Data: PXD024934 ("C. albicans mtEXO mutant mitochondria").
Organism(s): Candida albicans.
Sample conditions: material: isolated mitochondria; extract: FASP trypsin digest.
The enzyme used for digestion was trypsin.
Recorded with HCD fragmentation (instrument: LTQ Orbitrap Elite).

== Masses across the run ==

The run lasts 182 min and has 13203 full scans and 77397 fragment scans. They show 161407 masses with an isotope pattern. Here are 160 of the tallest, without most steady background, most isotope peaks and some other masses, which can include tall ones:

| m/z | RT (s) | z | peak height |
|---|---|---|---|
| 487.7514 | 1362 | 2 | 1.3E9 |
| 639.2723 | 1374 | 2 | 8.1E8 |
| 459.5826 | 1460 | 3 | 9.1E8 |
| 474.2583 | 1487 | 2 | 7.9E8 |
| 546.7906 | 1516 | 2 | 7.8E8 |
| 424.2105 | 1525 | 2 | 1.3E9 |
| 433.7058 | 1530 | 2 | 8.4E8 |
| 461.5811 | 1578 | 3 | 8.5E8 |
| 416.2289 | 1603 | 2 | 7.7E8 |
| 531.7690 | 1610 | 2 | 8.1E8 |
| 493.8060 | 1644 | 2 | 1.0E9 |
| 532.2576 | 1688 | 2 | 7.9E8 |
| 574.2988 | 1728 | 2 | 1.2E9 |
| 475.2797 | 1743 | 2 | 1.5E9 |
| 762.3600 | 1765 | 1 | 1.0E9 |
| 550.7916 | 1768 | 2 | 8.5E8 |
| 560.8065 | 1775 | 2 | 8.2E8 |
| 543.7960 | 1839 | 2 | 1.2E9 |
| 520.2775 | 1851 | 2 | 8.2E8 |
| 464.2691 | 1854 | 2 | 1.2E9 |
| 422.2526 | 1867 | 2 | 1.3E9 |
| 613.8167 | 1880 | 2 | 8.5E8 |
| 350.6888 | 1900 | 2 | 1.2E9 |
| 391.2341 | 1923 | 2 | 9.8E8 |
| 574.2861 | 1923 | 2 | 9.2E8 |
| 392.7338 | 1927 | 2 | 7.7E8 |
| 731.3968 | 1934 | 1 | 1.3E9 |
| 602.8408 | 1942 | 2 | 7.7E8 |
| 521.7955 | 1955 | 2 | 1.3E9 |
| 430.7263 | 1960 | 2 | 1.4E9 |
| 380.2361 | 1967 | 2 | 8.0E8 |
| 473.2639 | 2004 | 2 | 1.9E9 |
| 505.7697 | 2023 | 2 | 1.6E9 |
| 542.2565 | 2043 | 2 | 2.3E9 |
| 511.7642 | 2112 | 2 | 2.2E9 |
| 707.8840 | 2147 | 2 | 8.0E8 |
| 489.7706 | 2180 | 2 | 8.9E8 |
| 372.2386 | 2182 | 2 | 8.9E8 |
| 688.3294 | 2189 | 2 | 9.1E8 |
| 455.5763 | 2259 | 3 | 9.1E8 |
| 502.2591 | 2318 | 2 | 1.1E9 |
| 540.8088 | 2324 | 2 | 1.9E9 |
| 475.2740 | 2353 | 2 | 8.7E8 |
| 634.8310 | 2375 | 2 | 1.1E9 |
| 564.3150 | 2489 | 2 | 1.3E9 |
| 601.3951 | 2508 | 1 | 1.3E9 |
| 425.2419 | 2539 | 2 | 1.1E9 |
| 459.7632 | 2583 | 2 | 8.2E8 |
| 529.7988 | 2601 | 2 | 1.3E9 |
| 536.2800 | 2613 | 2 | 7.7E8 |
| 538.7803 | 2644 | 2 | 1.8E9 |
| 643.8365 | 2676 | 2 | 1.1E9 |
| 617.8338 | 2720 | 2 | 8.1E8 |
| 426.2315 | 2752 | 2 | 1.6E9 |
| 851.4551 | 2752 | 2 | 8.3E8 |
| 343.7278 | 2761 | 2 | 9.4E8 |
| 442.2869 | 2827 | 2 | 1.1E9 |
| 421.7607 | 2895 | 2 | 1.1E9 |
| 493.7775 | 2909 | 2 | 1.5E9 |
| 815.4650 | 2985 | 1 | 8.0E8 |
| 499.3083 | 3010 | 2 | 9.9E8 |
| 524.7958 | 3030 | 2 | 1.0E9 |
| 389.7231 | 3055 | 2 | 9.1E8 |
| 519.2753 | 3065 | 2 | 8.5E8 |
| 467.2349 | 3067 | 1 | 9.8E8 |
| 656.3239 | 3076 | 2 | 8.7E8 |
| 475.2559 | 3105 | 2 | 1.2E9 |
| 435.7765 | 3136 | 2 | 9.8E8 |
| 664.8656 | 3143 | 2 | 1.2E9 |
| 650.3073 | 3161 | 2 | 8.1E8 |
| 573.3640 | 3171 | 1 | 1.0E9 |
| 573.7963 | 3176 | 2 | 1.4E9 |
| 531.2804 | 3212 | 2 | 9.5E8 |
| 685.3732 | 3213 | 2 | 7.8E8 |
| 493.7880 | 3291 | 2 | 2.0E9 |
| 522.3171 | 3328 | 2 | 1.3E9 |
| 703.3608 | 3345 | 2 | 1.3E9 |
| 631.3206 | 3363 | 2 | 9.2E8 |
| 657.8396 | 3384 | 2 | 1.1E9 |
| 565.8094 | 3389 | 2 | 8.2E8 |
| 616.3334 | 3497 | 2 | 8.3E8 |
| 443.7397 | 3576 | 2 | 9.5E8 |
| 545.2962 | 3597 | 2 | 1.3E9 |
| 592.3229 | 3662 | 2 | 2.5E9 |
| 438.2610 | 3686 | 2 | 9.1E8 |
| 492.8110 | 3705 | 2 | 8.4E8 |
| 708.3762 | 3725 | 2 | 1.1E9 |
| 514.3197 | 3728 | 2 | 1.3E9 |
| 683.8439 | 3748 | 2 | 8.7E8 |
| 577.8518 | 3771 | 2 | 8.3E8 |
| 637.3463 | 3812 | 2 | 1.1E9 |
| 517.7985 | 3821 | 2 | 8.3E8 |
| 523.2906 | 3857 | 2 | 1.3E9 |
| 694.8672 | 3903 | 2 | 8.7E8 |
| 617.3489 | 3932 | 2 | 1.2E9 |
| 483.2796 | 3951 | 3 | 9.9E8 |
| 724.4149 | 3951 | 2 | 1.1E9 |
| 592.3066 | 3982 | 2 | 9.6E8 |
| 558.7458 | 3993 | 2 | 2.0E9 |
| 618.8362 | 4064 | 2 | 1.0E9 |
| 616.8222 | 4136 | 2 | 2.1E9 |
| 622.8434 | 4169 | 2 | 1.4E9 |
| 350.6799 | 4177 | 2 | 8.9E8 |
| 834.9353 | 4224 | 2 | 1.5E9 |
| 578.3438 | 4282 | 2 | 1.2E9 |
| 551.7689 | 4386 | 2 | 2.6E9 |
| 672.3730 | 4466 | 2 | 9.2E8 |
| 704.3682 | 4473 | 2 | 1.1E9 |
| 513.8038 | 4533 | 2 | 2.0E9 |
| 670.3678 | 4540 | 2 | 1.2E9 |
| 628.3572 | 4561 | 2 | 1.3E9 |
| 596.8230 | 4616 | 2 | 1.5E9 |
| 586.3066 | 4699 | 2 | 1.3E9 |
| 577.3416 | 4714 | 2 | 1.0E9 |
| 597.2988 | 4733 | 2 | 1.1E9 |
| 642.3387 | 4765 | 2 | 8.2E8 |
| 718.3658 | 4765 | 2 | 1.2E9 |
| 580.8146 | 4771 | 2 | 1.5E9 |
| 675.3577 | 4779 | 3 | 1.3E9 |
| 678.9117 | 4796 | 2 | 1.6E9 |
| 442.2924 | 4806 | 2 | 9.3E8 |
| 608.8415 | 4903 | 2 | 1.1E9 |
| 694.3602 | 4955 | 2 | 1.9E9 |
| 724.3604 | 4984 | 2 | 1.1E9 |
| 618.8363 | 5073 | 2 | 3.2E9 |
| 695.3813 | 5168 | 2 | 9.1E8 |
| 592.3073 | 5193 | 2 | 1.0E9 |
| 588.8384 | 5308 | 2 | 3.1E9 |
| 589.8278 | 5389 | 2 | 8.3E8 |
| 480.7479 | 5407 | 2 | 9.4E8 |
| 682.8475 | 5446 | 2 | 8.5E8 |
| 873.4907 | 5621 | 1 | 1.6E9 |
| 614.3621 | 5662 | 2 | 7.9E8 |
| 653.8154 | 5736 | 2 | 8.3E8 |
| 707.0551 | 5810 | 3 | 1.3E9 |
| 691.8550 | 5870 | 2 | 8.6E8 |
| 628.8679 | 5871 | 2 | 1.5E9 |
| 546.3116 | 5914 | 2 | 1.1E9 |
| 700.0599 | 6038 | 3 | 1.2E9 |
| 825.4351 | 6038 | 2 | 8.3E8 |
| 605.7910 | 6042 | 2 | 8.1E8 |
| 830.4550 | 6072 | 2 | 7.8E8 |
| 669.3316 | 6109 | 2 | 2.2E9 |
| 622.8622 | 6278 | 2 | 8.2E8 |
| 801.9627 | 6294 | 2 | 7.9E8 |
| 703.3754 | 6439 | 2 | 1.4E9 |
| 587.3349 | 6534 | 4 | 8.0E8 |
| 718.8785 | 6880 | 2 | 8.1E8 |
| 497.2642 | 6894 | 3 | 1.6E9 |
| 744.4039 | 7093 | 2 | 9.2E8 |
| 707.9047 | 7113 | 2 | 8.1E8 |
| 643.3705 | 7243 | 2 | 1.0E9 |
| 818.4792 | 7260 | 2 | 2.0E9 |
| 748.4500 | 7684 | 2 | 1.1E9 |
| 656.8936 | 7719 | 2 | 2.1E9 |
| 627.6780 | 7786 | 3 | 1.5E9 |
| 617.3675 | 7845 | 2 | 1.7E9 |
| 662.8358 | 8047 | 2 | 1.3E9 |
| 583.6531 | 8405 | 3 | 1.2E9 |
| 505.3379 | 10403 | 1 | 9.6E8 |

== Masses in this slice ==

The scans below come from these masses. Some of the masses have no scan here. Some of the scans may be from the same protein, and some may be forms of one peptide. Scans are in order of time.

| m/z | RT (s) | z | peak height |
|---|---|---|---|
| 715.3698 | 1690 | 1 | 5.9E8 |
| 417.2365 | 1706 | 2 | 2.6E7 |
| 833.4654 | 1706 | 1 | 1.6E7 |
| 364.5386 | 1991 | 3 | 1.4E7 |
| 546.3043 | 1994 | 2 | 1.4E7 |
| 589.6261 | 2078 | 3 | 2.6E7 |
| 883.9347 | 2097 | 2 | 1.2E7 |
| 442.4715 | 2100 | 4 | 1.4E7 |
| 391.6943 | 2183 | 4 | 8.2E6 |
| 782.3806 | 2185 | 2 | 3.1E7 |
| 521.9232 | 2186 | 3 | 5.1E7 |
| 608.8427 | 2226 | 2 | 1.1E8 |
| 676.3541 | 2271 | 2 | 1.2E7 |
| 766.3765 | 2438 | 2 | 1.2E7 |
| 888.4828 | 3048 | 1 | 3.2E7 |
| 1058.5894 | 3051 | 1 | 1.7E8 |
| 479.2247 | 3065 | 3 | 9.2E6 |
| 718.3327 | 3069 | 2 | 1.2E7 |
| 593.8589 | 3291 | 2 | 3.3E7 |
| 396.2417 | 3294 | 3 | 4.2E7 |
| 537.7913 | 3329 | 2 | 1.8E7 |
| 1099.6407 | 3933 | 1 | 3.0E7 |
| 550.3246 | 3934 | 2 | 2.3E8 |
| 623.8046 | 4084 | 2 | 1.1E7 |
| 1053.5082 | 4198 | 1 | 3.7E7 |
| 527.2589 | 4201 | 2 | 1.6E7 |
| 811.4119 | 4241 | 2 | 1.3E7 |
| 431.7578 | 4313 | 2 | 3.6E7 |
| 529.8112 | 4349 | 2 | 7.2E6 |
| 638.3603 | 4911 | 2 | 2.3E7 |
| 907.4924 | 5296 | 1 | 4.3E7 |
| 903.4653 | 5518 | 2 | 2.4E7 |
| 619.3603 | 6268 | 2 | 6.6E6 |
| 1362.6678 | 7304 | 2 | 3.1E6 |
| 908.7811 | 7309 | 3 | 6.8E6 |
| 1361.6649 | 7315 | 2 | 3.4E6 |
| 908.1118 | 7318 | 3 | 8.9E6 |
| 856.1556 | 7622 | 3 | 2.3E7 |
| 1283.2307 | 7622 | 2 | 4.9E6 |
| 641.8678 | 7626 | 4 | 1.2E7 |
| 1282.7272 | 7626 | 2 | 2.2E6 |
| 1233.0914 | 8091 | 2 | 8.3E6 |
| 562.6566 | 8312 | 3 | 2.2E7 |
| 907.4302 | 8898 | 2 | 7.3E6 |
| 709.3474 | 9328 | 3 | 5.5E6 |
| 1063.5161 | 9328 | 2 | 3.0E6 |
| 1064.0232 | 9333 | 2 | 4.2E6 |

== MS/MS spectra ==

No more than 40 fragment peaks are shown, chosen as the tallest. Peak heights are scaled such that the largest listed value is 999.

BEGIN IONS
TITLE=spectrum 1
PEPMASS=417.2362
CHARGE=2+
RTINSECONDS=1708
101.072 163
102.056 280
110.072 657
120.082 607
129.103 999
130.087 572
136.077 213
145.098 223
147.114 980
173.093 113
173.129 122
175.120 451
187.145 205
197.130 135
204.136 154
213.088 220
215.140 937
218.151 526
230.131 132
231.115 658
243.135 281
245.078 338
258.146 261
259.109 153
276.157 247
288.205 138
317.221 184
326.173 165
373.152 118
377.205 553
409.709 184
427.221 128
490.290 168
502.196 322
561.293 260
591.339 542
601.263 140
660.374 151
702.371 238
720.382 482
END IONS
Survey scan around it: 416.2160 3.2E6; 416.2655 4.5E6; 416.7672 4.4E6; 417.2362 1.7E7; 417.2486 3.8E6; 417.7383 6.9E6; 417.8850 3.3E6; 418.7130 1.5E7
Peak labels: 147.114 y1 +K, 276.157 y2 +E, 377.205 y3 +T, 490.290 y4 +L, 591.339 y5 +T, 720.382 y6 +E, 243.135 b2 +IE, 129.103 y1-H2O, 130.087 y1-NH3, 258.146 y2-H2O, 702.371 y6-H2O, 326.173 b3-H2O, 215.140 a2, 102.056 imm. E
Proposed peptide: IETLTEK
Match probability: 95%
Protein: non-specific serine/threonine protein kinase (RCK2, A0A1D8PI07)

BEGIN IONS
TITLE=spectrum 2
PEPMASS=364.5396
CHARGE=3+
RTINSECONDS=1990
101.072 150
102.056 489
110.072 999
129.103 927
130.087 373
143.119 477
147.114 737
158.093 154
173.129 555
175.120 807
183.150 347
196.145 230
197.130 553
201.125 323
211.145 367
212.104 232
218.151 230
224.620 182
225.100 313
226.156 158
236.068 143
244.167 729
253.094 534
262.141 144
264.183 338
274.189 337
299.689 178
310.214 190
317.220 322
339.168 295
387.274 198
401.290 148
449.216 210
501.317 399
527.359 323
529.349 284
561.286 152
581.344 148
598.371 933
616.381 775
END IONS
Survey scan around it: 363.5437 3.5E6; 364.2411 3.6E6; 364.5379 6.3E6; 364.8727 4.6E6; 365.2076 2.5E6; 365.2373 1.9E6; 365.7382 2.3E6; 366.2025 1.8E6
Peak labels: 175.120 y1 +R, 274.189 y2 +V, 387.274 y3 +I, 501.317 y4 +N, 598.371 y5 +P, 299.689 y5(2+), 158.093 y1-NH3, 581.344 y5-NH3, 339.168 b3-H2O, 101.072 a1, 110.072 imm. H
Proposed peptide: QLDHPNIVR
Match probability: 99%
Protein: non-specific serine/threonine protein kinase (RCK2, A0A1D8PI07)

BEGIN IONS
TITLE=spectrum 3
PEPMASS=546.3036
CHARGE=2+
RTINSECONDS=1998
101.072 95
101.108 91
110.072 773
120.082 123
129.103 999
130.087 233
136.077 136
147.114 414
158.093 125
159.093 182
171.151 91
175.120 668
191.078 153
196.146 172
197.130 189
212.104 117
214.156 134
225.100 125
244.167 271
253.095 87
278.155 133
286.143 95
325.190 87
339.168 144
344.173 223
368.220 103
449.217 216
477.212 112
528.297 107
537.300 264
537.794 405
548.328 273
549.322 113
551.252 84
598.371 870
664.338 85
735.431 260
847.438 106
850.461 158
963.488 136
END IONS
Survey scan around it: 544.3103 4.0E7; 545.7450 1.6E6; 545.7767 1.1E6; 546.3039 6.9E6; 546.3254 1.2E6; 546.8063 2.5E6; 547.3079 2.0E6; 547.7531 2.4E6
Peak labels: 175.120 y1 +R, 598.371 y5, 735.431 y6 +H, 368.220 y6(2+), 850.461 y7 +D, 158.093 y1-NH3, 339.168 b3-H2O, 477.212 b4-NH3, 101.072 a1, 214.156 a2, 537.300 precursor-H2O(2+), 537.794 precursor-NH3(2+), 212.104 internal PN, 225.100 internal DH-CO, 253.095 internal DH, 325.190 internal PNI, 110.072 imm. H
Proposed peptide: QLDHPNIVR
Match probability: 99%
Protein: non-specific serine/threonine protein kinase (RCK2, A0A1D8PI07)

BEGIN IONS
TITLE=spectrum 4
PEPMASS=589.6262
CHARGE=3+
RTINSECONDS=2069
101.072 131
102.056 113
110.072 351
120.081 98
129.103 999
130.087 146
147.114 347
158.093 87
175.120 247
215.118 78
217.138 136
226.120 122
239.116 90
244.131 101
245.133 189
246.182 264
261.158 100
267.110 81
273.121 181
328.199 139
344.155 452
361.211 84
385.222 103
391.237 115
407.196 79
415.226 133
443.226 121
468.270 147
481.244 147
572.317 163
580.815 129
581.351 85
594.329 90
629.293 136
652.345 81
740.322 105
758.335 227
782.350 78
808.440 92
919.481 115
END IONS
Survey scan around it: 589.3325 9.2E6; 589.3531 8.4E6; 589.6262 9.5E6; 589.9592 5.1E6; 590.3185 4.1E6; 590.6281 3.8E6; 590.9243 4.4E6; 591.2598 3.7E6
Peak labels: 147.114 y1 +K, 385.222 y3 +HT, 629.293 y5 +ED, 758.335 y6 +E, 481.244 b4, 594.329 b5 +I, 129.103 y1-H2O, 130.087 y1-NH3, 740.322 y6-H2O, 102.056 imm. E, 110.072 imm. H
Proposed peptide: LTHEITSNIEEDHTK
Match probability: 90%
Protein: Mitochondrial 37S ribosomal protein MRPS17 (CAALFM_C400660WA, Q59SJ6)

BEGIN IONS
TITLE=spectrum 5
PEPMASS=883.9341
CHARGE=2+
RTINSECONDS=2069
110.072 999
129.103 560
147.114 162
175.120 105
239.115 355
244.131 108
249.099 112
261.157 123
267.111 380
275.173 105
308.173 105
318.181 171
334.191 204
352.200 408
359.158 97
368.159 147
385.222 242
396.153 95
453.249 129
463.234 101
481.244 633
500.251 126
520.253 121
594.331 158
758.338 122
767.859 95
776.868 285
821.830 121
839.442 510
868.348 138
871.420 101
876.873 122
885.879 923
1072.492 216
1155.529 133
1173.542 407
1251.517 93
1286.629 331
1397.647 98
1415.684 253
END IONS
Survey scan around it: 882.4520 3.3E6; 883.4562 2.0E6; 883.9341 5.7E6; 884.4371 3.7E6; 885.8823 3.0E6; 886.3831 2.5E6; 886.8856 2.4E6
The same neutral mass as scan 4, at another charge and at about the same time. Shared peaks include that scan's b4, b5, y1, y3 and y6.
Peak labels: 147.114 y1 +K, 385.222 y3 +HT, 500.251 y4 +D, 758.338 y6 +EE, 871.420 y7 +I, 1072.492 y9 +SN, 1173.542 y10 +T, 1286.629 y11 +I, 1415.684 y12 +E, 776.868 y13(2+) +H, 352.200 b3 +LTH, 481.244 b4 +E, 594.331 b5 +I, 129.103 y1-H2O, 1155.529 y10-H2O, 1397.647 y12-H2O, 767.859 y13-H2O(2+), 334.191 b3-H2O, 463.234 b4-H2O, 453.249 a4, 239.115 internal TH, 249.099 internal HE-H2O, 267.111 internal HE, 368.159 internal THE, 110.072 imm. H
Proposed peptide: LTHEITSNIEEDHTK
Match probability: 99%
Protein: Mitochondrial 37S ribosomal protein MRPS17 (CAALFM_C400660WA, Q59SJ6)

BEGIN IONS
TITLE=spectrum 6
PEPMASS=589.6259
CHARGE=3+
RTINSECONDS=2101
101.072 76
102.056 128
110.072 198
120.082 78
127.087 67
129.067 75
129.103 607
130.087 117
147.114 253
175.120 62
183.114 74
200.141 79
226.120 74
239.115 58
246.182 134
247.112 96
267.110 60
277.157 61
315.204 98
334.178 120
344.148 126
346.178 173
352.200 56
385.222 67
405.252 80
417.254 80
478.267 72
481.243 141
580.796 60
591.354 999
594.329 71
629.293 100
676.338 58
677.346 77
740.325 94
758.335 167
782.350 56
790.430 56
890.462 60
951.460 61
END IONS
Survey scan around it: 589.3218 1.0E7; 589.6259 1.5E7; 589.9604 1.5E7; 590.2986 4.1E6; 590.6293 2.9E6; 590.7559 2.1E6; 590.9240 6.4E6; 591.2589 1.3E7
The same precursor as scan 4. The peaks in common include scan 4's b4, b5, y1, y3, y5 and y6.
Peak labels: 147.114 y1 +K, 385.222 y3 +HT, 629.293 y5 +ED, 758.335 y6 +E, 352.200 b3 +LTH, 481.243 b4 +E, 594.329 b5 +I, 129.103 y1-H2O, 130.087 y1-NH3, 740.325 y6-H2O, 102.056 imm. E, 110.072 imm. H
Proposed peptide: LTHEITSNIEEDHTK
Match probability: 99%
Protein: Mitochondrial 37S ribosomal protein MRPS17 (CAALFM_C400660WA, Q59SJ6)

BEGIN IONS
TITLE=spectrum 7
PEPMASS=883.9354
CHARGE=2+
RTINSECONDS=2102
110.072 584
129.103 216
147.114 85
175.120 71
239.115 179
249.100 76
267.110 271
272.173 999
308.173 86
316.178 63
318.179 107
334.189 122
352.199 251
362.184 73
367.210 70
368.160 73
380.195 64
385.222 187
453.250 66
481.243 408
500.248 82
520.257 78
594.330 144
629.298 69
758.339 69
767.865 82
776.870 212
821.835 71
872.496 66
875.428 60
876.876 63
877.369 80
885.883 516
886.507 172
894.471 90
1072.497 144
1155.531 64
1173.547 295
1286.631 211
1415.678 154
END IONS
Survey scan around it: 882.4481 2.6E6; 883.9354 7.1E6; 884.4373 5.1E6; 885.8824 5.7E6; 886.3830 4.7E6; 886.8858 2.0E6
The same neutral mass as scan 6, at another charge and at about the same time. The peaks in common include scan 6's b3, b4, b5, y1, y3, y5 and y6.
Peak labels: 147.114 y1 +K, 385.222 y3 +HT, 500.248 y4 +D, 629.298 y5 +E, 758.339 y6 +E, 1072.497 y9 +SNI, 1173.547 y10 +T, 1286.631 y11 +I, 1415.678 y12 +E, 776.870 y13(2+) +H, 352.199 b3 +LTH, 481.243 b4 +E, 594.330 b5 +I, 129.103 y1-H2O, 367.210 y3-H2O, 1155.531 y10-H2O, 767.865 y13-H2O(2+), 334.189 b3-H2O, 453.250 a4, 875.428 precursor-NH3(2+), 239.115 internal TH, 249.100 internal HE-H2O, 267.110 internal HE, 362.184 internal HEI-H2O, 368.160 internal THE, 380.195 internal HEI, 110.072 imm. H
Proposed peptide: LTHEITSNIEEDHTK
Match probability: 99%
Protein: Mitochondrial 37S ribosomal protein MRPS17 (CAALFM_C400660WA, Q59SJ6)

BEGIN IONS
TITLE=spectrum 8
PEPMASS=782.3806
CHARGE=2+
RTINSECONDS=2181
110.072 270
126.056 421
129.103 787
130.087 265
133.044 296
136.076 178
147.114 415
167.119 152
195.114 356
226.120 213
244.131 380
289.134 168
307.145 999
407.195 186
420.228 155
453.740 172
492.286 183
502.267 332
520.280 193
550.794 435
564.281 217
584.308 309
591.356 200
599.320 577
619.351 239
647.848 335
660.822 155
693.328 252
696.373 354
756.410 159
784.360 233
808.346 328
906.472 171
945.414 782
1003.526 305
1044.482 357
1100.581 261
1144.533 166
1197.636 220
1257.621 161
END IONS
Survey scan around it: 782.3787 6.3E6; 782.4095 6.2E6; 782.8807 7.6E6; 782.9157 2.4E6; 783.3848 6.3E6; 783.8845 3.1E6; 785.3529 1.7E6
Peak labels: 147.114 y1 +K, 307.145 y2 +C[+57.0215], 420.228 y3 +I, 564.281 y5 +GS, 693.328 y6 +E, 945.414 y8 +HD, 1044.482 y9 +V, 660.822 y11(2+) +YL, 244.131 b2 +KD, 407.195 b3 +Y, 520.280 b4 +L, 619.351 b5 +V, 756.410 b6 +H, 1144.533 b10, 1257.621 b11 +I, 129.103 y1-H2O, 130.087 y1-NH3, 289.134 y2-H2O, 226.120 b2-H2O, 502.267 b4-H2O, 492.286 a4, 591.356 a5, 110.072 imm. H, 133.044 imm. C(cam), 136.076 imm. Y
Proposed peptide: KDYLVHDEGSIC[+57.0215]K
Match probability: 99%
Protein: Mitochondrial 37S ribosomal protein MRPS17 (CAALFM_C400660WA, Q59SJ6)
Likely co-fragmented peptide: TAPPPPPPPQPPQDK, charge 2, m/z 782.41; its peaks: 584.308 y5, 906.472 y8, 1003.526 y9, 1100.581 y10, 1197.636 y11

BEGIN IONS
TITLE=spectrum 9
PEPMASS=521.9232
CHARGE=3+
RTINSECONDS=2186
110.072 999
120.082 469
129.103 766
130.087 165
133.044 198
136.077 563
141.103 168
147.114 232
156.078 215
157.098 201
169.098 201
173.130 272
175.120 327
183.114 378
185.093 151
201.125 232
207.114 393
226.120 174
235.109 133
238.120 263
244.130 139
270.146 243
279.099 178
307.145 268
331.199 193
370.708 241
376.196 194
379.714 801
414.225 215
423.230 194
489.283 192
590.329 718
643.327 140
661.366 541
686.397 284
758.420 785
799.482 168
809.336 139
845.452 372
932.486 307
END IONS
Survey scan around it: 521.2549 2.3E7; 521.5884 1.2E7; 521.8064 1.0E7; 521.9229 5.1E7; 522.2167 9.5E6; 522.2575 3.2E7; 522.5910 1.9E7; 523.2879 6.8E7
The same neutral mass as scan 8, at another charge and at about the same time. Recurring here: that scan's b2, y1 and y2.
Peak labels: 147.114 y1 +K, 307.145 y2 +C[+57.0215], 244.130 b2 +KD, 129.103 y1-H2O, 130.087 y1-NH3, 226.120 b2-H2O, 110.072 imm. H, 133.044 imm. C(cam), 136.077 imm. Y
Proposed peptide: KDYLVHDEGSIC[+57.0215]K
Match probability: 90%
Protein: Mitochondrial 37S ribosomal protein MRPS17 (CAALFM_C400660WA, Q59SJ6)

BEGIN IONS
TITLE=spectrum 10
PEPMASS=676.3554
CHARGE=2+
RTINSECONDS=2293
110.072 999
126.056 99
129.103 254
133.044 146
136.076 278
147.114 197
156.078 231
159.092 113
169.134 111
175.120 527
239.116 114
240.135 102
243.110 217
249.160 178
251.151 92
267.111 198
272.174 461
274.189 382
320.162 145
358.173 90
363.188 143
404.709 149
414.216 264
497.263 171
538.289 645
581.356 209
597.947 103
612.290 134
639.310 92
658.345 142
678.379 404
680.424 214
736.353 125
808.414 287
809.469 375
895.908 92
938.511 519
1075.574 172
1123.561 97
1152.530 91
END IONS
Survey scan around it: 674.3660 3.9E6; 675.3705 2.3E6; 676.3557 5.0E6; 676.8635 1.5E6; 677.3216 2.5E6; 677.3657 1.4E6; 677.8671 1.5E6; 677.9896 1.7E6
Peak labels: 175.120 y1 +R, 581.356 y5, 680.424 y6 +V, 809.469 y7 +E, 938.511 y8 +E, 1075.574 y9 +H, 538.289 y9(2+), 414.216 b3 +YLH, 249.160 a2, 239.116 internal HE-CO, 251.151 internal LH, 267.111 internal HE, 110.072 imm. H, 136.076 imm. Y
Proposed peptide: YLHEEVGIVHR
Match probability: 90%
Protein: non-specific serine/threonine protein kinase (RCK2, A0A1D8PI07)

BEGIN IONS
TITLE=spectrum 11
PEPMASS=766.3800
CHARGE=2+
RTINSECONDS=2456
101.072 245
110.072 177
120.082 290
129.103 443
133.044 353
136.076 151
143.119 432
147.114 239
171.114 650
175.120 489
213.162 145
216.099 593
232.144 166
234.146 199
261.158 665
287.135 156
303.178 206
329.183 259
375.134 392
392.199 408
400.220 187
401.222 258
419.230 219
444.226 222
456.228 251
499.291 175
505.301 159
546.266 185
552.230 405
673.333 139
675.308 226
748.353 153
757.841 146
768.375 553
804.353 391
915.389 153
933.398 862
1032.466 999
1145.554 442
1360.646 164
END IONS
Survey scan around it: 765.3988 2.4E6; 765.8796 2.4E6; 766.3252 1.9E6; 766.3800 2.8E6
Peak labels: 175.120 y1 +R, 303.178 y2 +Q, 546.266 y4 +NE, 675.308 y5 +E, 804.353 y6 +E, 933.398 y7 +E, 1032.466 y8 +V, 1145.554 y9 +L, 1360.646 y11 +SQ, 171.114 b2 +VA, 499.291 b5 +SQL, 915.389 y7-H2O, 143.119 a2, 213.162 internal LV, 216.099 internal SQ, 287.135 internal ASQ, 329.183 internal SQL, 400.220 internal ASQL, 101.072 imm. Q
Proposed peptide: VASQLVEEENEQR as its M+1 isotope
Match probability: 99%
Protein: non-specific serine/threonine protein kinase (RCK2, A0A1D8PI07)

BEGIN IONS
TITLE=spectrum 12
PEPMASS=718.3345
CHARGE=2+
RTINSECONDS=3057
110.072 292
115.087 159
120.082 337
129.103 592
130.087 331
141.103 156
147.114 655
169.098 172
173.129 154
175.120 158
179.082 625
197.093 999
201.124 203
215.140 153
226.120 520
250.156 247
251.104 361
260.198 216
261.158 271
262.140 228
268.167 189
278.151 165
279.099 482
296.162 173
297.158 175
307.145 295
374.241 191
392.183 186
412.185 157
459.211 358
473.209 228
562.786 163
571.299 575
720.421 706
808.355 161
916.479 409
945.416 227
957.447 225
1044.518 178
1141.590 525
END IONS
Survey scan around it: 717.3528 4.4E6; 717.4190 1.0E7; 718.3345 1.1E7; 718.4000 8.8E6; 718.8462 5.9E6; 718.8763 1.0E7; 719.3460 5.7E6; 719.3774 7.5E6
Relative to scan 8, the neutral mass is about 128.09 Da lighter. The peaks in common include scan 8's y1, y2 and y8. Shifted by that mass: that scan's b3 to 279.099 (b2 here), b4 to 392.183 (b3 here).
Peak labels: 147.114 y1 +K, 307.145 y2 +C[+57.0215], 808.355 y7, 945.416 y8 +H, 473.209 y8(2+), 279.099 b2 +DY, 392.183 b3 +L, 129.103 y1-H2O, 130.087 y1-NH3, 251.104 a2, 110.072 imm. H
Proposed peptide: DYLVHDEGSIC[+57.0215]K
Match probability: 90%
Protein: Mitochondrial 37S ribosomal protein MRPS17 (CAALFM_C400660WA, Q59SJ6)

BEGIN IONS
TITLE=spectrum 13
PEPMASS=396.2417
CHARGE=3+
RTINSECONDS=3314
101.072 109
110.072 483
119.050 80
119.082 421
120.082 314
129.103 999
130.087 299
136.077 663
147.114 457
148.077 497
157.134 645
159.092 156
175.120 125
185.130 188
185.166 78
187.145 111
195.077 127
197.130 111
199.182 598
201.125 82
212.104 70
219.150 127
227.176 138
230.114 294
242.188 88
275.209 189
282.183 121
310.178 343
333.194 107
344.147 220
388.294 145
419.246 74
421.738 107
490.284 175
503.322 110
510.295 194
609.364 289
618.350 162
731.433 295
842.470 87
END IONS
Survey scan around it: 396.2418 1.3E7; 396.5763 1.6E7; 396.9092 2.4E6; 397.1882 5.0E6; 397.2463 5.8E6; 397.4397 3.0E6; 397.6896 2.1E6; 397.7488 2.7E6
Peak labels: 147.114 y1 +K, 275.209 y2 +K, 388.294 y3 +L, 503.322 y4 +D, 618.350 y5 +D, 731.433 y6 +L, 227.176 b2 +II, 129.103 y1-H2O, 130.087 y1-NH3, 842.470 y7-NH3, 421.738 y7-NH3(2+), 199.182 a2, 344.147 internal LDD, 101.072 imm. Q
Proposed peptide: IITQLDDLKK
Match probability: 99%
Protein: Mitochondrial 37S ribosomal protein MRPS17 (CAALFM_C400660WA, Q59SJ6)

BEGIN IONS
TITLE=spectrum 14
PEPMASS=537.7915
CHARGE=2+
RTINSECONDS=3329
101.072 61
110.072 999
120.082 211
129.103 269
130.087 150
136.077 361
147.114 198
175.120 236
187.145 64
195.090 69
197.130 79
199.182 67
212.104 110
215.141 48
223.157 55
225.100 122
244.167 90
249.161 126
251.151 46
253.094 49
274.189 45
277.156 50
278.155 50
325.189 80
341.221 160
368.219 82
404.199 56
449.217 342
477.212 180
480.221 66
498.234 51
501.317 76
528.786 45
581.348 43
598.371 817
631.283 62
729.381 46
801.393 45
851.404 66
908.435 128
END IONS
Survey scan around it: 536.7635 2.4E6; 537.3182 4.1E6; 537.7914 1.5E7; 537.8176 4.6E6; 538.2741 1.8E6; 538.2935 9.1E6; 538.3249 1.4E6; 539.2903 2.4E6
Against scan 3, the neutral mass is about 17.02 Da lighter. The peaks in common include that scan's y1, y5 and y6(2+).
Peak labels: 175.120 y1 +R, 274.189 y2 +V, 501.317 y4 +NI, 598.371 y5 +P, 368.219 y6(2+) +H, 477.212 b4, 801.393 b7 +PNI, 581.348 y5-NH3, 197.130 a2, 449.217 a4, 528.786 precursor-H2O(2+), 212.104 internal PN, 225.100 internal DH-CO, 253.094 internal DH, 325.189 internal PNI, 101.072 imm. Q, 110.072 imm. H
Proposed peptide: [-17.0265]-QLDHPNIVR
Match probability: 99%
Protein: non-specific serine/threonine protein kinase (RCK2, A0A1D8PI07)

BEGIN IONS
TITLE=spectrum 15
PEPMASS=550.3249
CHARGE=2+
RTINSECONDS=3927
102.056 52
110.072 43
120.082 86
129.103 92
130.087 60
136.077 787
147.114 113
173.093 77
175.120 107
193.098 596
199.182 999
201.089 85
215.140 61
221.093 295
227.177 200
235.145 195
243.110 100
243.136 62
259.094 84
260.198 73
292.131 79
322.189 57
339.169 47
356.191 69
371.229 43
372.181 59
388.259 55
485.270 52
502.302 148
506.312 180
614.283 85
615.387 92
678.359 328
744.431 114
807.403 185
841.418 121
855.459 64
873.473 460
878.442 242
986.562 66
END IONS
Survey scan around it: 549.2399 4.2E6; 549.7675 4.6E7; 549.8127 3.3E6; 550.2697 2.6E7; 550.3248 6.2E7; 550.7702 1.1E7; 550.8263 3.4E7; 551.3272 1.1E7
Peak labels: 147.114 y1 +K, 260.198 y2 +I, 388.259 y3 +Q, 502.302 y4 +N, 615.387 y5 +I, 744.431 y6 +E, 873.473 y7 +E, 986.562 y8 +I, 227.177 b2 +LI, 129.103 y1-H2O, 130.087 y1-NH3, 371.229 y3-NH3, 855.459 y7-H2O, 199.182 a2, 372.181 internal IEE, 102.056 imm. E
Proposed peptide: LIEEINQIK
Match probability: 99%
Protein: Mitochondrial 37S ribosomal protein MRPS17 (CAALFM_C400660WA, Q59SJ6)

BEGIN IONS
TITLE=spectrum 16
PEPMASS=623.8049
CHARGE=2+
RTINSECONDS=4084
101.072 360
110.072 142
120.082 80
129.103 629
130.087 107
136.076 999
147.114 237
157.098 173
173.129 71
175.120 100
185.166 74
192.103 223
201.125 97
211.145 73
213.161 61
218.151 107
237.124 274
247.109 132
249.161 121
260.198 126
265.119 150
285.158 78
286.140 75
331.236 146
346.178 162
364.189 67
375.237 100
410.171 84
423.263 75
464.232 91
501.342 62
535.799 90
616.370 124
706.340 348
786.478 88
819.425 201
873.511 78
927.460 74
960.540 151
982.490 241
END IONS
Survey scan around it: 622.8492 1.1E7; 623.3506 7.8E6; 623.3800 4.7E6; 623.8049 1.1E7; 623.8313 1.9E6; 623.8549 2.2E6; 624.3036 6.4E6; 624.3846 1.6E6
Peak labels: 175.120 y1 +R, 375.237 y3 +LS, 706.340 y6 +SED, 819.425 y7 +L, 982.490 y8 +Y, 265.119 b2 +YT, 247.109 b2-H2O, 410.171 b3-H2O, 237.124 a2, 346.178 internal YLS-H2O, 364.189 internal YLS, 136.076 imm. Y
Proposed peptide: YTYLSEDLSR
Match probability: 99%
Protein: non-specific serine/threonine protein kinase (RCK2, A0A1D8PI07)
Likely co-fragmented peptide: GVQSSGIDAVLAK, charge 2, m/z 622.85; its peaks: 147.114 y1, 157.098 b2, 218.151 y2, 285.158 b3, 331.236 y3, 501.342 y5, 616.370 y6, 786.478 y8, 873.511 y9, 960.540 y10

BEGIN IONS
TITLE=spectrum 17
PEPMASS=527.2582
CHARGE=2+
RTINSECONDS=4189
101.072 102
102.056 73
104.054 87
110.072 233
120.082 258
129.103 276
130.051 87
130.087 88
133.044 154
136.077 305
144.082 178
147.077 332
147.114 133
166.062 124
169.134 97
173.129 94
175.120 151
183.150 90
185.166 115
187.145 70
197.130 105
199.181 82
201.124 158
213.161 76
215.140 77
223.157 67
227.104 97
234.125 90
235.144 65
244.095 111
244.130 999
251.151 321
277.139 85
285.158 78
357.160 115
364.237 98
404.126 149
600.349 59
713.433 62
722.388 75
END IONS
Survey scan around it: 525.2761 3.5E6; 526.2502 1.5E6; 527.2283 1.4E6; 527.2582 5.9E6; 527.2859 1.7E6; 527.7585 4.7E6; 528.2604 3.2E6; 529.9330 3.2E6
Peak labels: 147.077 y1 +Q, 244.130 y2 +P, 244.095 b2 +NE, 404.126 b3 +C[+57.0215], 130.051 y1-NH3, 227.104 y2-NH3, 357.160 internal C[+57.0215]PV, 101.072 imm. Q, 102.056 imm. E, 133.044 imm. C(cam)
Proposed peptide: NEC[+57.0215]PVPLPQ
Match probability: 98%
Protein: Mitochondrial 37S ribosomal protein MRPS17 (CAALFM_C400660WA, Q59SJ6)

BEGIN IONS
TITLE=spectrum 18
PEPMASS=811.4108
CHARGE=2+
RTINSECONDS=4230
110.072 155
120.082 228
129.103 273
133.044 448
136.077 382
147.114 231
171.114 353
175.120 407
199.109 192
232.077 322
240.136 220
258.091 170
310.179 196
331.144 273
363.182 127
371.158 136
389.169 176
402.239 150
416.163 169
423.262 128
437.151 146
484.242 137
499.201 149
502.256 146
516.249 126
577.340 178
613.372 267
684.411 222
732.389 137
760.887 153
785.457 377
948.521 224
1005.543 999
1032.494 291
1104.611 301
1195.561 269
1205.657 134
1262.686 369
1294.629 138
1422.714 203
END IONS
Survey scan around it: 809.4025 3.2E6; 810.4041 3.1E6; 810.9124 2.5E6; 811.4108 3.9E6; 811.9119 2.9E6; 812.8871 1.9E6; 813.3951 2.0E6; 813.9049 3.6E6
Peak labels: 175.120 y1 +R, 613.372 y5, 684.411 y6 +A, 785.457 y7 +T, 948.521 y8 +Y, 1005.543 y9 +G, 1104.611 y10 +V, 1205.657 y11 +T, 1262.686 y12 +G, 1422.714 y13 +C[+57.0215], 199.109 b2 +TP, 416.163 b4 +C[+57.0215]G, 499.201 b5-H2O, 171.114 a2, 331.144 a3, 258.091 internal PC[+57.0215], 133.044 imm. C(cam), 136.077 imm. Y
Proposed peptide: TPC[+57.0215]GTVGYTAPEIVR as its M+1 isotope
Match probability: 99%
Protein: non-specific serine/threonine protein kinase (RCK2, A0A1D8PI07)

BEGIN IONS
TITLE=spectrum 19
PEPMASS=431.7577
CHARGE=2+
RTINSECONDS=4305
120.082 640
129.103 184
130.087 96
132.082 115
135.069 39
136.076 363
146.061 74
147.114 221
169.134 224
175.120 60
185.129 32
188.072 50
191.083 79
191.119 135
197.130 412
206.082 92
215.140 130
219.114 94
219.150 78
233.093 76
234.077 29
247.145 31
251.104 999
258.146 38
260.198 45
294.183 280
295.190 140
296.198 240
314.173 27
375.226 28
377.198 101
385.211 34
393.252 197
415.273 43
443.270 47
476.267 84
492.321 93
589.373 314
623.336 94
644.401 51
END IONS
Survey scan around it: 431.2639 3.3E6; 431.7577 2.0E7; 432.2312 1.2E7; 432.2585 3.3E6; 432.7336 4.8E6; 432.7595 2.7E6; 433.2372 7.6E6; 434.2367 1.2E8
Peak labels: 147.114 y1 +K, 260.198 y2 +I, 644.401 y6, 219.114 b2 +AF, 129.103 y1-H2O, 130.087 y1-NH3, 191.119 a2, 314.173 internal IAE, 385.211 internal AIAE, 120.082 imm. F
Proposed peptide: AFAIAEIK
Match probability: 90%
Protein: Mitochondrial 37S ribosomal protein MRPS17 (CAALFM_C400660WA, Q59SJ6)

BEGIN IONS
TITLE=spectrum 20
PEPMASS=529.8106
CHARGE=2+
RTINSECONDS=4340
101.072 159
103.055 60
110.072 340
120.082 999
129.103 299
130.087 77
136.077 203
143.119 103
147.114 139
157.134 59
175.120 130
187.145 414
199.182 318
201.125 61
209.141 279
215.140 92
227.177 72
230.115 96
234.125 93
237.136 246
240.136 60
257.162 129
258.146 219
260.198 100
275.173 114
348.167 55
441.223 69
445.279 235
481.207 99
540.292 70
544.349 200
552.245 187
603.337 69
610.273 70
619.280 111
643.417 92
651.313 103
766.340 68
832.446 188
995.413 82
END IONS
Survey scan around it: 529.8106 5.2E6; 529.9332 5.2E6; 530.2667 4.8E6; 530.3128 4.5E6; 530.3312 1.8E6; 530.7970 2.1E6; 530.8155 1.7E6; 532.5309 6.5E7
Against scan 13, the neutral mass is about 128.10 Da lighter. Recurring here: that scan's b2 and y1. Shifted by that mass: that scan's y3 to 260.198 (y2 here), y6 to 603.337 (y5 here).
Peak labels: 147.114 y1 +K, 260.198 y2 +L, 603.337 y5 +LDD, 832.446 y7 +TQ, 227.177 b2 +II, 129.103 y1-H2O, 130.087 y1-NH3, 199.182 a2, 101.072 imm. Q
Proposed peptide: IITQLDDLK
Match probability: 90%
Protein: Mitochondrial 37S ribosomal protein MRPS17 (CAALFM_C400660WA, Q59SJ6)

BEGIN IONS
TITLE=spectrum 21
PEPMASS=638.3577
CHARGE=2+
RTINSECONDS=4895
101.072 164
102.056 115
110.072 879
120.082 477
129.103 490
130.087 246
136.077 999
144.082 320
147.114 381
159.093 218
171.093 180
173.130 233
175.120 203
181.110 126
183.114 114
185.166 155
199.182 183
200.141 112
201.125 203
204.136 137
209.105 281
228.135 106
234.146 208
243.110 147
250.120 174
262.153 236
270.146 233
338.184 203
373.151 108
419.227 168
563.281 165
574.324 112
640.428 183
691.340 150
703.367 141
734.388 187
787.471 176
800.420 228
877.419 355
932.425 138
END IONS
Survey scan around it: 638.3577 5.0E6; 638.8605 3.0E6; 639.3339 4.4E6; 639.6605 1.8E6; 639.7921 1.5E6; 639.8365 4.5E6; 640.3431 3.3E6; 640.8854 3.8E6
Peak labels: 147.114 y1 +K, 204.136 y2 +G, 419.227 y4 +SQ, 787.471 y8, 243.110 b2 +QN, 129.103 y1-H2O, 130.087 y1-NH3, 373.151 b3-NH3, 101.072 a1, 120.082 imm. F
Proposed peptide: QNFVGVVISQGK
Match probability: 99%
Protein: Mitochondrial 37S ribosomal protein MRPS17 (CAALFM_C400660WA, Q59SJ6)

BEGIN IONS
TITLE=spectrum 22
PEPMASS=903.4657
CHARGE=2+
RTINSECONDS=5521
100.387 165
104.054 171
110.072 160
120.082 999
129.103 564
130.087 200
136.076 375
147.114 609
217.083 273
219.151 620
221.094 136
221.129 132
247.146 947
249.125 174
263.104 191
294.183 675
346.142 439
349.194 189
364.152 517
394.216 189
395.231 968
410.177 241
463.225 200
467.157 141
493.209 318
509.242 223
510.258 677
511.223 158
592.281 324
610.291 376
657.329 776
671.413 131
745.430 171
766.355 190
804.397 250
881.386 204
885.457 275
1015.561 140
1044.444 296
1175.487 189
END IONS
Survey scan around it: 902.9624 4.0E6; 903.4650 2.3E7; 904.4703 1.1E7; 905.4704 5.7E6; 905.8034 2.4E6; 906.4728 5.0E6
Peak labels: 147.114 y1 +K, 745.430 y9, 1015.561 y12 +NGV, 129.103 y1-H2O, 130.087 y1-NH3, 120.082 imm. F
Proposed peptide: LDEGEFVNGVGGGGIGTVK as its M+1 isotope
Match probability: 60%
Protein: non-specific serine/threonine protein kinase (RCK2, A0A1D8PI07), if the peptide is right

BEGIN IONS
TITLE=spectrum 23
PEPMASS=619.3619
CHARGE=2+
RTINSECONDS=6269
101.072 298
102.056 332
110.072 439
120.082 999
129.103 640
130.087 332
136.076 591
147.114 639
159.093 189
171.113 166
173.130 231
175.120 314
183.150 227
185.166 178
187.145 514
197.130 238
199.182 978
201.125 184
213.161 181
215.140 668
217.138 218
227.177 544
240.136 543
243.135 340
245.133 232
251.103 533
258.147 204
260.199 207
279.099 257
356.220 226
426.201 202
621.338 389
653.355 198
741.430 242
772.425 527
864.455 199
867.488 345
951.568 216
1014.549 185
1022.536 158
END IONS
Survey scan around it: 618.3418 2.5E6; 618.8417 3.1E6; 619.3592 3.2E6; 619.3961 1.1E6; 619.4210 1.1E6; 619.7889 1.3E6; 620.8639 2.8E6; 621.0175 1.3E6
Peak labels: 147.114 y1 +K, 653.355 y5, 867.488 y7 +TI, 258.147 b3 +GTV, 129.103 y1-H2O, 130.087 y1-NH3, 240.136 b3-H2O, 102.056 imm. E, 136.076 imm. Y
Proposed peptide: GTVLTIYELTK
Match probability: 90%
Protein: ESCRT-II subunit protein (CSU57, Q5AK78)

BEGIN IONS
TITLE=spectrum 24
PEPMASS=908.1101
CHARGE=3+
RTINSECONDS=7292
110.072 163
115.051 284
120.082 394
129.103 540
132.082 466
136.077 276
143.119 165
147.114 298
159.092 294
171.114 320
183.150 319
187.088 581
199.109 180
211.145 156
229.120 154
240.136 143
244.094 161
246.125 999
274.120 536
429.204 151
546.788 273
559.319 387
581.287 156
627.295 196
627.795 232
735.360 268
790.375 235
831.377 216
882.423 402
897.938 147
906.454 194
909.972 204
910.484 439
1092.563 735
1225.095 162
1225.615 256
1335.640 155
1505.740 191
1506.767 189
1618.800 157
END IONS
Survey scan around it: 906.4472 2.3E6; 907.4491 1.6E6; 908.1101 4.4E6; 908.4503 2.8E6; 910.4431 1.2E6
Peak labels: 147.114 y1 +K, 735.360 y6, 882.423 y7 +F, 1092.563 y9 +PI, 546.788 y9(2+), 1335.640 y11 +NE, 1505.740 y13 +GL, 1225.095 y22(2+), 274.120 b2 +SW, 129.103 y1-H2O, 246.125 a2, 120.082 imm. F, 159.092 imm. W
Proposed peptide: SWPTTESTVDLGLNEPIFSDEKEK
Match probability: 90%
Protein: Mitochondrial 37S ribosomal protein MRPS17 (CAALFM_C400660WA, Q59SJ6)

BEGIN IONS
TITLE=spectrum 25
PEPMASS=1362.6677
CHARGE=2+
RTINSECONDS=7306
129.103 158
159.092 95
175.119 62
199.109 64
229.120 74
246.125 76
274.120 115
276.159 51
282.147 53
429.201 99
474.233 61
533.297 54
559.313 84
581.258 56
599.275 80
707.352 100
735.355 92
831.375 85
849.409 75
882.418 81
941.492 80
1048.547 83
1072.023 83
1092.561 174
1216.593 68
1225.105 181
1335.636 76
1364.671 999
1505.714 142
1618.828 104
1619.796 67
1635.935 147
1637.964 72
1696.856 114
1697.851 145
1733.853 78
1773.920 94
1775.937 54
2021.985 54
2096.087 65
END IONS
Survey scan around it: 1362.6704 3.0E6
Peak labels: 276.159 y2 +EK, 533.297 y4 +EK, 735.355 y6 +SD, 882.418 y7 +F, 1092.561 y9 +PI, 1335.636 y11 +NE, 1618.828 y14 +LGL, 1733.853 y15 +D, 1225.105 y22(2+), 274.120 b2 +SW, 129.103 y1-H2O, 1216.593 y22-NH3(2+), 246.125 a2, 429.201 internal PTTE, 159.092 imm. W
Proposed peptide: SWPTTESTVDLGLNEPIFSDEKEK as its M+2 isotope
Match probability: 90%
Protein: Mitochondrial 37S ribosomal protein MRPS17 (CAALFM_C400660WA, Q59SJ6)

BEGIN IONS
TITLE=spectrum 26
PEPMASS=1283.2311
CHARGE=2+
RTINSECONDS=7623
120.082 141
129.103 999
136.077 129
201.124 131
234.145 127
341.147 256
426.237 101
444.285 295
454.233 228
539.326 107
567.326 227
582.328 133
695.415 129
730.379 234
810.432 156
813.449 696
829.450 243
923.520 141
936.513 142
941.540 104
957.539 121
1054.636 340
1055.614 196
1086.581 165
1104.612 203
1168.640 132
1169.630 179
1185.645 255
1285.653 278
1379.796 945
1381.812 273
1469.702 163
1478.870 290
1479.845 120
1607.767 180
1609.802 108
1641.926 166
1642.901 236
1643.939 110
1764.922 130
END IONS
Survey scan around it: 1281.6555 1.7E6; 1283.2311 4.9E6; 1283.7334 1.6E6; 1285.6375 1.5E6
Peak labels: 234.145 y2 +SK, 444.285 y4 +PI, 813.449 y8, 941.540 y9 +K, 1054.636 y10 +L, 1169.630 y11 +D, 1379.796 y13 +PI, 1478.870 y14 +V, 1641.926 y15 +Y, 1104.612 y20(2+), 810.432 b7, 923.520 b8 +L, 1086.581 b9 +Y, 1185.645 b10 +V, 129.103 y1-H2O, 1168.640 b10-NH3, 201.124 a2, 341.147 internal PEN, 454.233 internal PENL, 730.379 internal PENLLY, 136.077 imm. Y
Proposed peptide: DIKPENLLYVPIDLKPSANPISK as its M+1 isotope
Match probability: 99%
Protein: non-specific serine/threonine protein kinase (RCK2, A0A1D8PI07)

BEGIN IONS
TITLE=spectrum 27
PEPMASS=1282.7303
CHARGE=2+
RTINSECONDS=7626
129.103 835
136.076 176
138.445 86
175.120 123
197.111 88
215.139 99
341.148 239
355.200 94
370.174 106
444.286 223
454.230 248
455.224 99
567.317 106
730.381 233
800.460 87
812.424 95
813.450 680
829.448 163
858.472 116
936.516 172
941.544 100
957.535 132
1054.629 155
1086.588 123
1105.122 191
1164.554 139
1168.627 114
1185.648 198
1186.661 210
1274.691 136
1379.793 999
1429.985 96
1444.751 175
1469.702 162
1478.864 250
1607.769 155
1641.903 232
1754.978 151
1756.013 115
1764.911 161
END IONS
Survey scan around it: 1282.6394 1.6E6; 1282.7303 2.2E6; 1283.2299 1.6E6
Peak labels: 444.286 y4, 813.450 y8, 941.544 y9 +K, 1054.629 y10 +L, 1379.793 y13 +PID, 1478.864 y14 +V, 1086.588 b9, 1185.648 b10 +V, 129.103 y1-H2O, 1168.627 b10-NH3, 341.148 internal PEN, 355.200 internal KPE, 370.174 internal PSAN, 454.230 internal PENL, 567.317 internal PENLL, 730.381 internal PENLLY, 136.076 imm. Y, 1186.661 b10 iso1
Proposed peptide: DIKPENLLYVPIDLKPSANPISK
Match probability: 90%
Protein: non-specific serine/threonine protein kinase (RCK2, A0A1D8PI07)

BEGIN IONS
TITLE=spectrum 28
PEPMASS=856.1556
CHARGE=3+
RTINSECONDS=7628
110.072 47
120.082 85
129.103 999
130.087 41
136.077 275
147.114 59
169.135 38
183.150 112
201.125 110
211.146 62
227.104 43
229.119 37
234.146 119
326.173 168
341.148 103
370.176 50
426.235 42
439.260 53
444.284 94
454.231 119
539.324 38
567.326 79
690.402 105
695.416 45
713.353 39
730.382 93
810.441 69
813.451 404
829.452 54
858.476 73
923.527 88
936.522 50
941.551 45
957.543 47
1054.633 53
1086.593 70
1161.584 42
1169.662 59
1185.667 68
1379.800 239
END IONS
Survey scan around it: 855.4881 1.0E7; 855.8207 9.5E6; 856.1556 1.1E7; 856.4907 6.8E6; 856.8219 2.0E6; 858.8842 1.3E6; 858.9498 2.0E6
Peak labels: 147.114 y1 +K, 234.146 y2 +S, 444.284 y4 +PI, 813.451 y8, 941.551 y9 +K, 1054.633 y10 +L, 1169.662 y11 +D, 1379.800 y13 +PI, 690.402 y13(2+), 229.119 b2 +DI, 810.441 b7, 923.527 b8 +L, 1086.593 b9 +Y, 1185.667 b10 +V, 129.103 y1-H2O, 130.087 y1-NH3, 201.125 a2, 183.150 internal PI-CO, 211.146 internal PI, 227.104 internal PE, 326.173 internal PID, 341.148 internal PEN, 370.176 internal PSAN, 439.260 internal PIDL, 454.231 internal PENL, 730.382 internal PENLLY, 136.077 imm. Y
Proposed peptide: DIKPENLLYVPIDLKPSANPISK as its M+2 isotope
Match probability: 99%
Protein: non-specific serine/threonine protein kinase (RCK2, A0A1D8PI07)

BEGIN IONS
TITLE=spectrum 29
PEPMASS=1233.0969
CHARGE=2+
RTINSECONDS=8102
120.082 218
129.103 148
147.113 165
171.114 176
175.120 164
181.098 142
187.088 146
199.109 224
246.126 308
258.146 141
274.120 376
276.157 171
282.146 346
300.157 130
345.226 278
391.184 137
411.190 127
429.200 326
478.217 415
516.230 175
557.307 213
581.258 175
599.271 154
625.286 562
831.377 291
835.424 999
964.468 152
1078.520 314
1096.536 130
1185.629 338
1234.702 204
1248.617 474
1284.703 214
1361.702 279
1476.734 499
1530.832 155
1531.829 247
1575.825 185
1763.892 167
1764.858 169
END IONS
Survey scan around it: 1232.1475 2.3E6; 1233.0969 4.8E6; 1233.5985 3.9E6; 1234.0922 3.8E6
Compared with scan 24, the neutral mass is about 257.13 Da lighter. Shared peaks include scan 24's b2 and y1. Moved by the same mass, divided by the ion's charge: that scan's y7 to 625.286 (y5 here), y9 to 835.424 (y7 here), y11 to 1078.520 (y9 here), y13 to 1248.617 (y11 here), y22(2+) to 1096.536 (y20(2+) here).
Peak labels: 147.113 y1 +K, 276.157 y2 +E, 391.184 y3 +D, 478.217 y4 +S, 625.286 y5 +F, 835.424 y7 +PI, 964.468 y8 +E, 1078.520 y9 +N, 1248.617 y11 +GL, 1361.702 y12 +L, 1476.734 y13 +D, 1763.892 y16 +STV, 1096.536 y20(2+), 274.120 b2 +SW, 129.103 y1-H2O, 258.146 y2-H2O, 246.126 a2, 171.114 internal LG, 181.098 internal PT-H2O, 199.109 internal PT, 282.146 internal PTT-H2O, 300.157 internal PTT, 429.200 internal PTTE, 516.230 internal PTTES, 120.082 imm. F
Proposed peptide: SWPTTESTVDLGLNEPIFSDEK
Match probability: 99%
Protein: Mitochondrial 37S ribosomal protein MRPS17 (CAALFM_C400660WA, Q59SJ6)

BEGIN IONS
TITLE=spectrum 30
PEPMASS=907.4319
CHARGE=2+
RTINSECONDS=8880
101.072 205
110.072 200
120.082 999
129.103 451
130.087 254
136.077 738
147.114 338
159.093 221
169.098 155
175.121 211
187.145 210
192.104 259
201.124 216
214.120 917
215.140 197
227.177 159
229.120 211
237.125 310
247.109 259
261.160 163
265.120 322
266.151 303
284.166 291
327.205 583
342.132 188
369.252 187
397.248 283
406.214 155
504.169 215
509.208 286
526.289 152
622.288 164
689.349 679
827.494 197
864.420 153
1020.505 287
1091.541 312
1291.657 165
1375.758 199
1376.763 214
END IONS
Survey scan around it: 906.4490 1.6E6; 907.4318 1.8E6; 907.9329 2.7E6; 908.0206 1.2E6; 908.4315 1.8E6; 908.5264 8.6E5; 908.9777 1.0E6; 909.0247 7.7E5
Peak labels: 147.114 y1 +K, 406.214 y3 +MQ, 689.349 y5 +PW, 265.120 b2 +YT, 129.103 y1-H2O, 130.087 y1-NH3, 247.109 b2-H2O, 864.420 b7-H2O, 237.125 a2, 101.072 imm. Q, 120.082 imm. F, 136.077 imm. Y, 159.093 imm. W
Proposed peptide: YTIDEFLQDPWMQK
Match probability: 90%
Protein: non-specific serine/threonine protein kinase (RCK2, A0A1D8PI07)

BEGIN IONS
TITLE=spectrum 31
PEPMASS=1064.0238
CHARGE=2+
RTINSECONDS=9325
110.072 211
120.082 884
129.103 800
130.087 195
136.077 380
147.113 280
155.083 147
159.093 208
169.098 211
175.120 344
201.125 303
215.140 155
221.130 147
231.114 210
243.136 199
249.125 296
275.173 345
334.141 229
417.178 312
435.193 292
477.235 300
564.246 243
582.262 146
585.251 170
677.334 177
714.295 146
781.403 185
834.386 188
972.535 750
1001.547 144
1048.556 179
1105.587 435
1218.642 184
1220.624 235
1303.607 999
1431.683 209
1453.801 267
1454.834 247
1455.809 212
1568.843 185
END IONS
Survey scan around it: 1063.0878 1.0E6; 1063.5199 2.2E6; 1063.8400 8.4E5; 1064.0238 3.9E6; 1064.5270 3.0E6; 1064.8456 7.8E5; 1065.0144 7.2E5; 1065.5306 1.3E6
Peak labels: 147.113 y1 +K, 275.173 y3 +GA, 477.235 y5 +SD, 834.386 y8 +DEI, 1303.607 y11 +PWW, 1431.683 y12 +K, 334.141 b3 +GEF, 435.193 b4 +T, 582.262 b5 +F, 129.103 y1-H2O, 130.087 y1-NH3, 201.125 y2-NH3, 417.178 b4-H2O, 564.246 b5-H2O, 677.334 b6-H2O, 215.140 internal EI-CO, 221.130 internal FT-CO, 231.114 internal FT-H2O, 243.136 internal EI, 249.125 internal FT, 585.251 internal PWWD, 714.295 internal PWWDE, 120.082 imm. F, 159.093 imm. W
Proposed peptide: GEFTFLKPWWDEISDGAK as its M+1 isotope
Match probability: 99%
Protein: non-specific serine/threonine protein kinase (RCK2, A0A1D8PI07)

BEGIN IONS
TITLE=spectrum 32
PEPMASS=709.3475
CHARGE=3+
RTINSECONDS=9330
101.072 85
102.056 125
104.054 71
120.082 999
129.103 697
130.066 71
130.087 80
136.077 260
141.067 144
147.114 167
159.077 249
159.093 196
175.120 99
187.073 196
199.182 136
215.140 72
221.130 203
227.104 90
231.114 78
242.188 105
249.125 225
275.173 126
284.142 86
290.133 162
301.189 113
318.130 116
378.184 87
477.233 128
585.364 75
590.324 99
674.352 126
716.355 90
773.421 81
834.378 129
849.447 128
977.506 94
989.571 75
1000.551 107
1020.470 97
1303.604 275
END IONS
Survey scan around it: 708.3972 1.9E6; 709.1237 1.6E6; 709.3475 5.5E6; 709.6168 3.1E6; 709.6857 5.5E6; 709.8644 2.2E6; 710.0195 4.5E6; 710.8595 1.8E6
Peak labels: 147.114 y1 +K, 275.173 y3 +GA, 477.233 y5 +SD, 590.324 y6 +I, 1020.470 y9 +WDE, 1303.604 y11 +PW, 716.355 y12(2+) +K, 187.073 b2 +GE, 129.103 y1-H2O, 130.087 y1-NH3, 159.077 a2, 221.130 internal FT-CO, 231.114 internal FT-H2O, 242.188 internal LK, 249.125 internal FT, 284.142 internal PW, 102.056 imm. E, 120.082 imm. F, 159.093 imm. W
Proposed peptide: GEFTFLKPWWDEISDGAK
Match probability: 99%
Protein: non-specific serine/threonine protein kinase (RCK2, A0A1D8PI07)

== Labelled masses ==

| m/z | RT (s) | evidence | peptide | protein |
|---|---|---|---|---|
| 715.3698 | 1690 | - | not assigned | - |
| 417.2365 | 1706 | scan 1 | IETLTEK | RCK2 |
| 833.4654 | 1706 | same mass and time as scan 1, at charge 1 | IETLTEK | RCK2 |
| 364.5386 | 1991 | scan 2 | QLDHPNIVR | RCK2 |
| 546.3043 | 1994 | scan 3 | QLDHPNIVR | RCK2 |
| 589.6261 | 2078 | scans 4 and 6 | LTHEITSNIEEDHTK | Mitochondrial 37S ribosomal protein MRPS17 (Q59SJ6) |
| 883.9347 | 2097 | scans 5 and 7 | LTHEITSNIEEDHTK | Mitochondrial 37S ribosomal protein MRPS17 (Q59SJ6) |
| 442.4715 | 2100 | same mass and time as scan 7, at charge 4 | LTHEITSNIEEDHTK | Mitochondrial 37S ribosomal protein MRPS17 (Q59SJ6) |
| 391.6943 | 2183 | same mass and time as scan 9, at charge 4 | KDYLVHDEGSIC[+57.0215]K | Mitochondrial 37S ribosomal protein MRPS17 (Q59SJ6) |
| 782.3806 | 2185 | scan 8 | KDYLVHDEGSIC[+57.0215]K | Mitochondrial 37S ribosomal protein MRPS17 (Q59SJ6) |
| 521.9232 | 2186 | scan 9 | KDYLVHDEGSIC[+57.0215]K | Mitochondrial 37S ribosomal protein MRPS17 (Q59SJ6) |
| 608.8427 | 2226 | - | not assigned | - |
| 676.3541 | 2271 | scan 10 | YLHEEVGIVHR | RCK2 |
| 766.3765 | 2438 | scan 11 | VASQLVEEENEQR as its M+1 isotope | RCK2 |
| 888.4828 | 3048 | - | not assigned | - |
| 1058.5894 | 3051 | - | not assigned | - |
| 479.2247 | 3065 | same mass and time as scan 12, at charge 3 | DYLVHDEGSIC[+57.0215]K | Mitochondrial 37S ribosomal protein MRPS17 (Q59SJ6) |
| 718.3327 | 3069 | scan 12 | DYLVHDEGSIC[+57.0215]K | Mitochondrial 37S ribosomal protein MRPS17 (Q59SJ6) |
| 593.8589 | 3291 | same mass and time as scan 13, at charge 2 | IITQLDDLKK | Mitochondrial 37S ribosomal protein MRPS17 (Q59SJ6) |
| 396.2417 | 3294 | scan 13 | IITQLDDLKK | Mitochondrial 37S ribosomal protein MRPS17 (Q59SJ6) |
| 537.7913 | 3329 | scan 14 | [-17.0265]-QLDHPNIVR | RCK2 |
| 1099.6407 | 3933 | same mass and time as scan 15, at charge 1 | LIEEINQIK | Mitochondrial 37S ribosomal protein MRPS17 (Q59SJ6) |
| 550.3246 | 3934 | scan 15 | LIEEINQIK | Mitochondrial 37S ribosomal protein MRPS17 (Q59SJ6) |
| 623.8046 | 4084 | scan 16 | YTYLSEDLSR | RCK2 |
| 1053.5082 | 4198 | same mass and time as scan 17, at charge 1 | NEC[+57.0215]PVPLPQ | Mitochondrial 37S ribosomal protein MRPS17 (Q59SJ6) |
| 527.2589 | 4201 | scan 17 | NEC[+57.0215]PVPLPQ | Mitochondrial 37S ribosomal protein MRPS17 (Q59SJ6) |
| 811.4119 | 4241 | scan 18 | TPC[+57.0215]GTVGYTAPEIVR as its M+1 isotope | RCK2 |
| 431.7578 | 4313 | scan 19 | AFAIAEIK | Mitochondrial 37S ribosomal protein MRPS17 (Q59SJ6) |
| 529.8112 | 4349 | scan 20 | IITQLDDLK | Mitochondrial 37S ribosomal protein MRPS17 (Q59SJ6) |
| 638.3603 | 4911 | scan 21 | QNFVGVVISQGK | Mitochondrial 37S ribosomal protein MRPS17 (Q59SJ6) |
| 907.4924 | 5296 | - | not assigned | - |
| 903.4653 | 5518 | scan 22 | LDEGEFVNGVGGGGIGTVK as its M+1 isotope (uncertain) | RCK2, if the peptide is right |
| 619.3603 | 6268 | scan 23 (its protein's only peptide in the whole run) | GTVLTIYELTK | CSU57 (rests on one peptide) |
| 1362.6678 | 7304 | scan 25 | SWPTTESTVDLGLNEPIFSDEKEK as its M+2 isotope | Mitochondrial 37S ribosomal protein MRPS17 (Q59SJ6) |
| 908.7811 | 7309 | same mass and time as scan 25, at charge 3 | SWPTTESTVDLGLNEPIFSDEKEK as its M+2 isotope | Mitochondrial 37S ribosomal protein MRPS17 (Q59SJ6) |
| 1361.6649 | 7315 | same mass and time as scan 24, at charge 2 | SWPTTESTVDLGLNEPIFSDEKEK | Mitochondrial 37S ribosomal protein MRPS17 (Q59SJ6) |
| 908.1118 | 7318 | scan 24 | SWPTTESTVDLGLNEPIFSDEKEK | Mitochondrial 37S ribosomal protein MRPS17 (Q59SJ6) |
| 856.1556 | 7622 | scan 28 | DIKPENLLYVPIDLKPSANPISK as its M+2 isotope | RCK2 |
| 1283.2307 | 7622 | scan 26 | DIKPENLLYVPIDLKPSANPISK as its M+1 isotope | RCK2 |
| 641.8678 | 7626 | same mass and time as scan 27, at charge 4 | DIKPENLLYVPIDLKPSANPISK | RCK2 |
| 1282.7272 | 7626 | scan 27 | DIKPENLLYVPIDLKPSANPISK | RCK2 |
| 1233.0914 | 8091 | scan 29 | SWPTTESTVDLGLNEPIFSDEK | Mitochondrial 37S ribosomal protein MRPS17 (Q59SJ6) |
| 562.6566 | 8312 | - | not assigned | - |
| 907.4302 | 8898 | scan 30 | YTIDEFLQDPWMQK | RCK2 |
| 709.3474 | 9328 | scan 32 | GEFTFLKPWWDEISDGAK | RCK2 |
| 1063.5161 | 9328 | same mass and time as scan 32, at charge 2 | GEFTFLKPWWDEISDGAK | RCK2 |
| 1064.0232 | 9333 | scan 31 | GEFTFLKPWWDEISDGAK as its M+1 isotope | RCK2 |

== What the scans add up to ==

- Scans 1, 2, 3, 10, 11, 14, 16, 18, 26, 27, 28, 30, 31 and 32: 9 peptides of non-specific serine/threonine protein kinase (RCK2, A0A1D8PI07). These scans cover residues 105-117, 182-190, 220-229, 241-274, 320-334, 366-372, 376-393 and 408-421 of its 572 residues. Scan 22 may belong here too.
- Scans 4, 5, 6, 7, 8, 9, 12, 13, 15, 17, 19, 20, 21, 24, 25 and 29: 11 peptides of Mitochondrial 37S ribosomal protein MRPS17 (CAALFM_C400660WA, Q59SJ6). These scans cover residues 4-15, 41-53, 71-78, 117-126, 130-153, 160-183 and 238-246 of its 246 residues.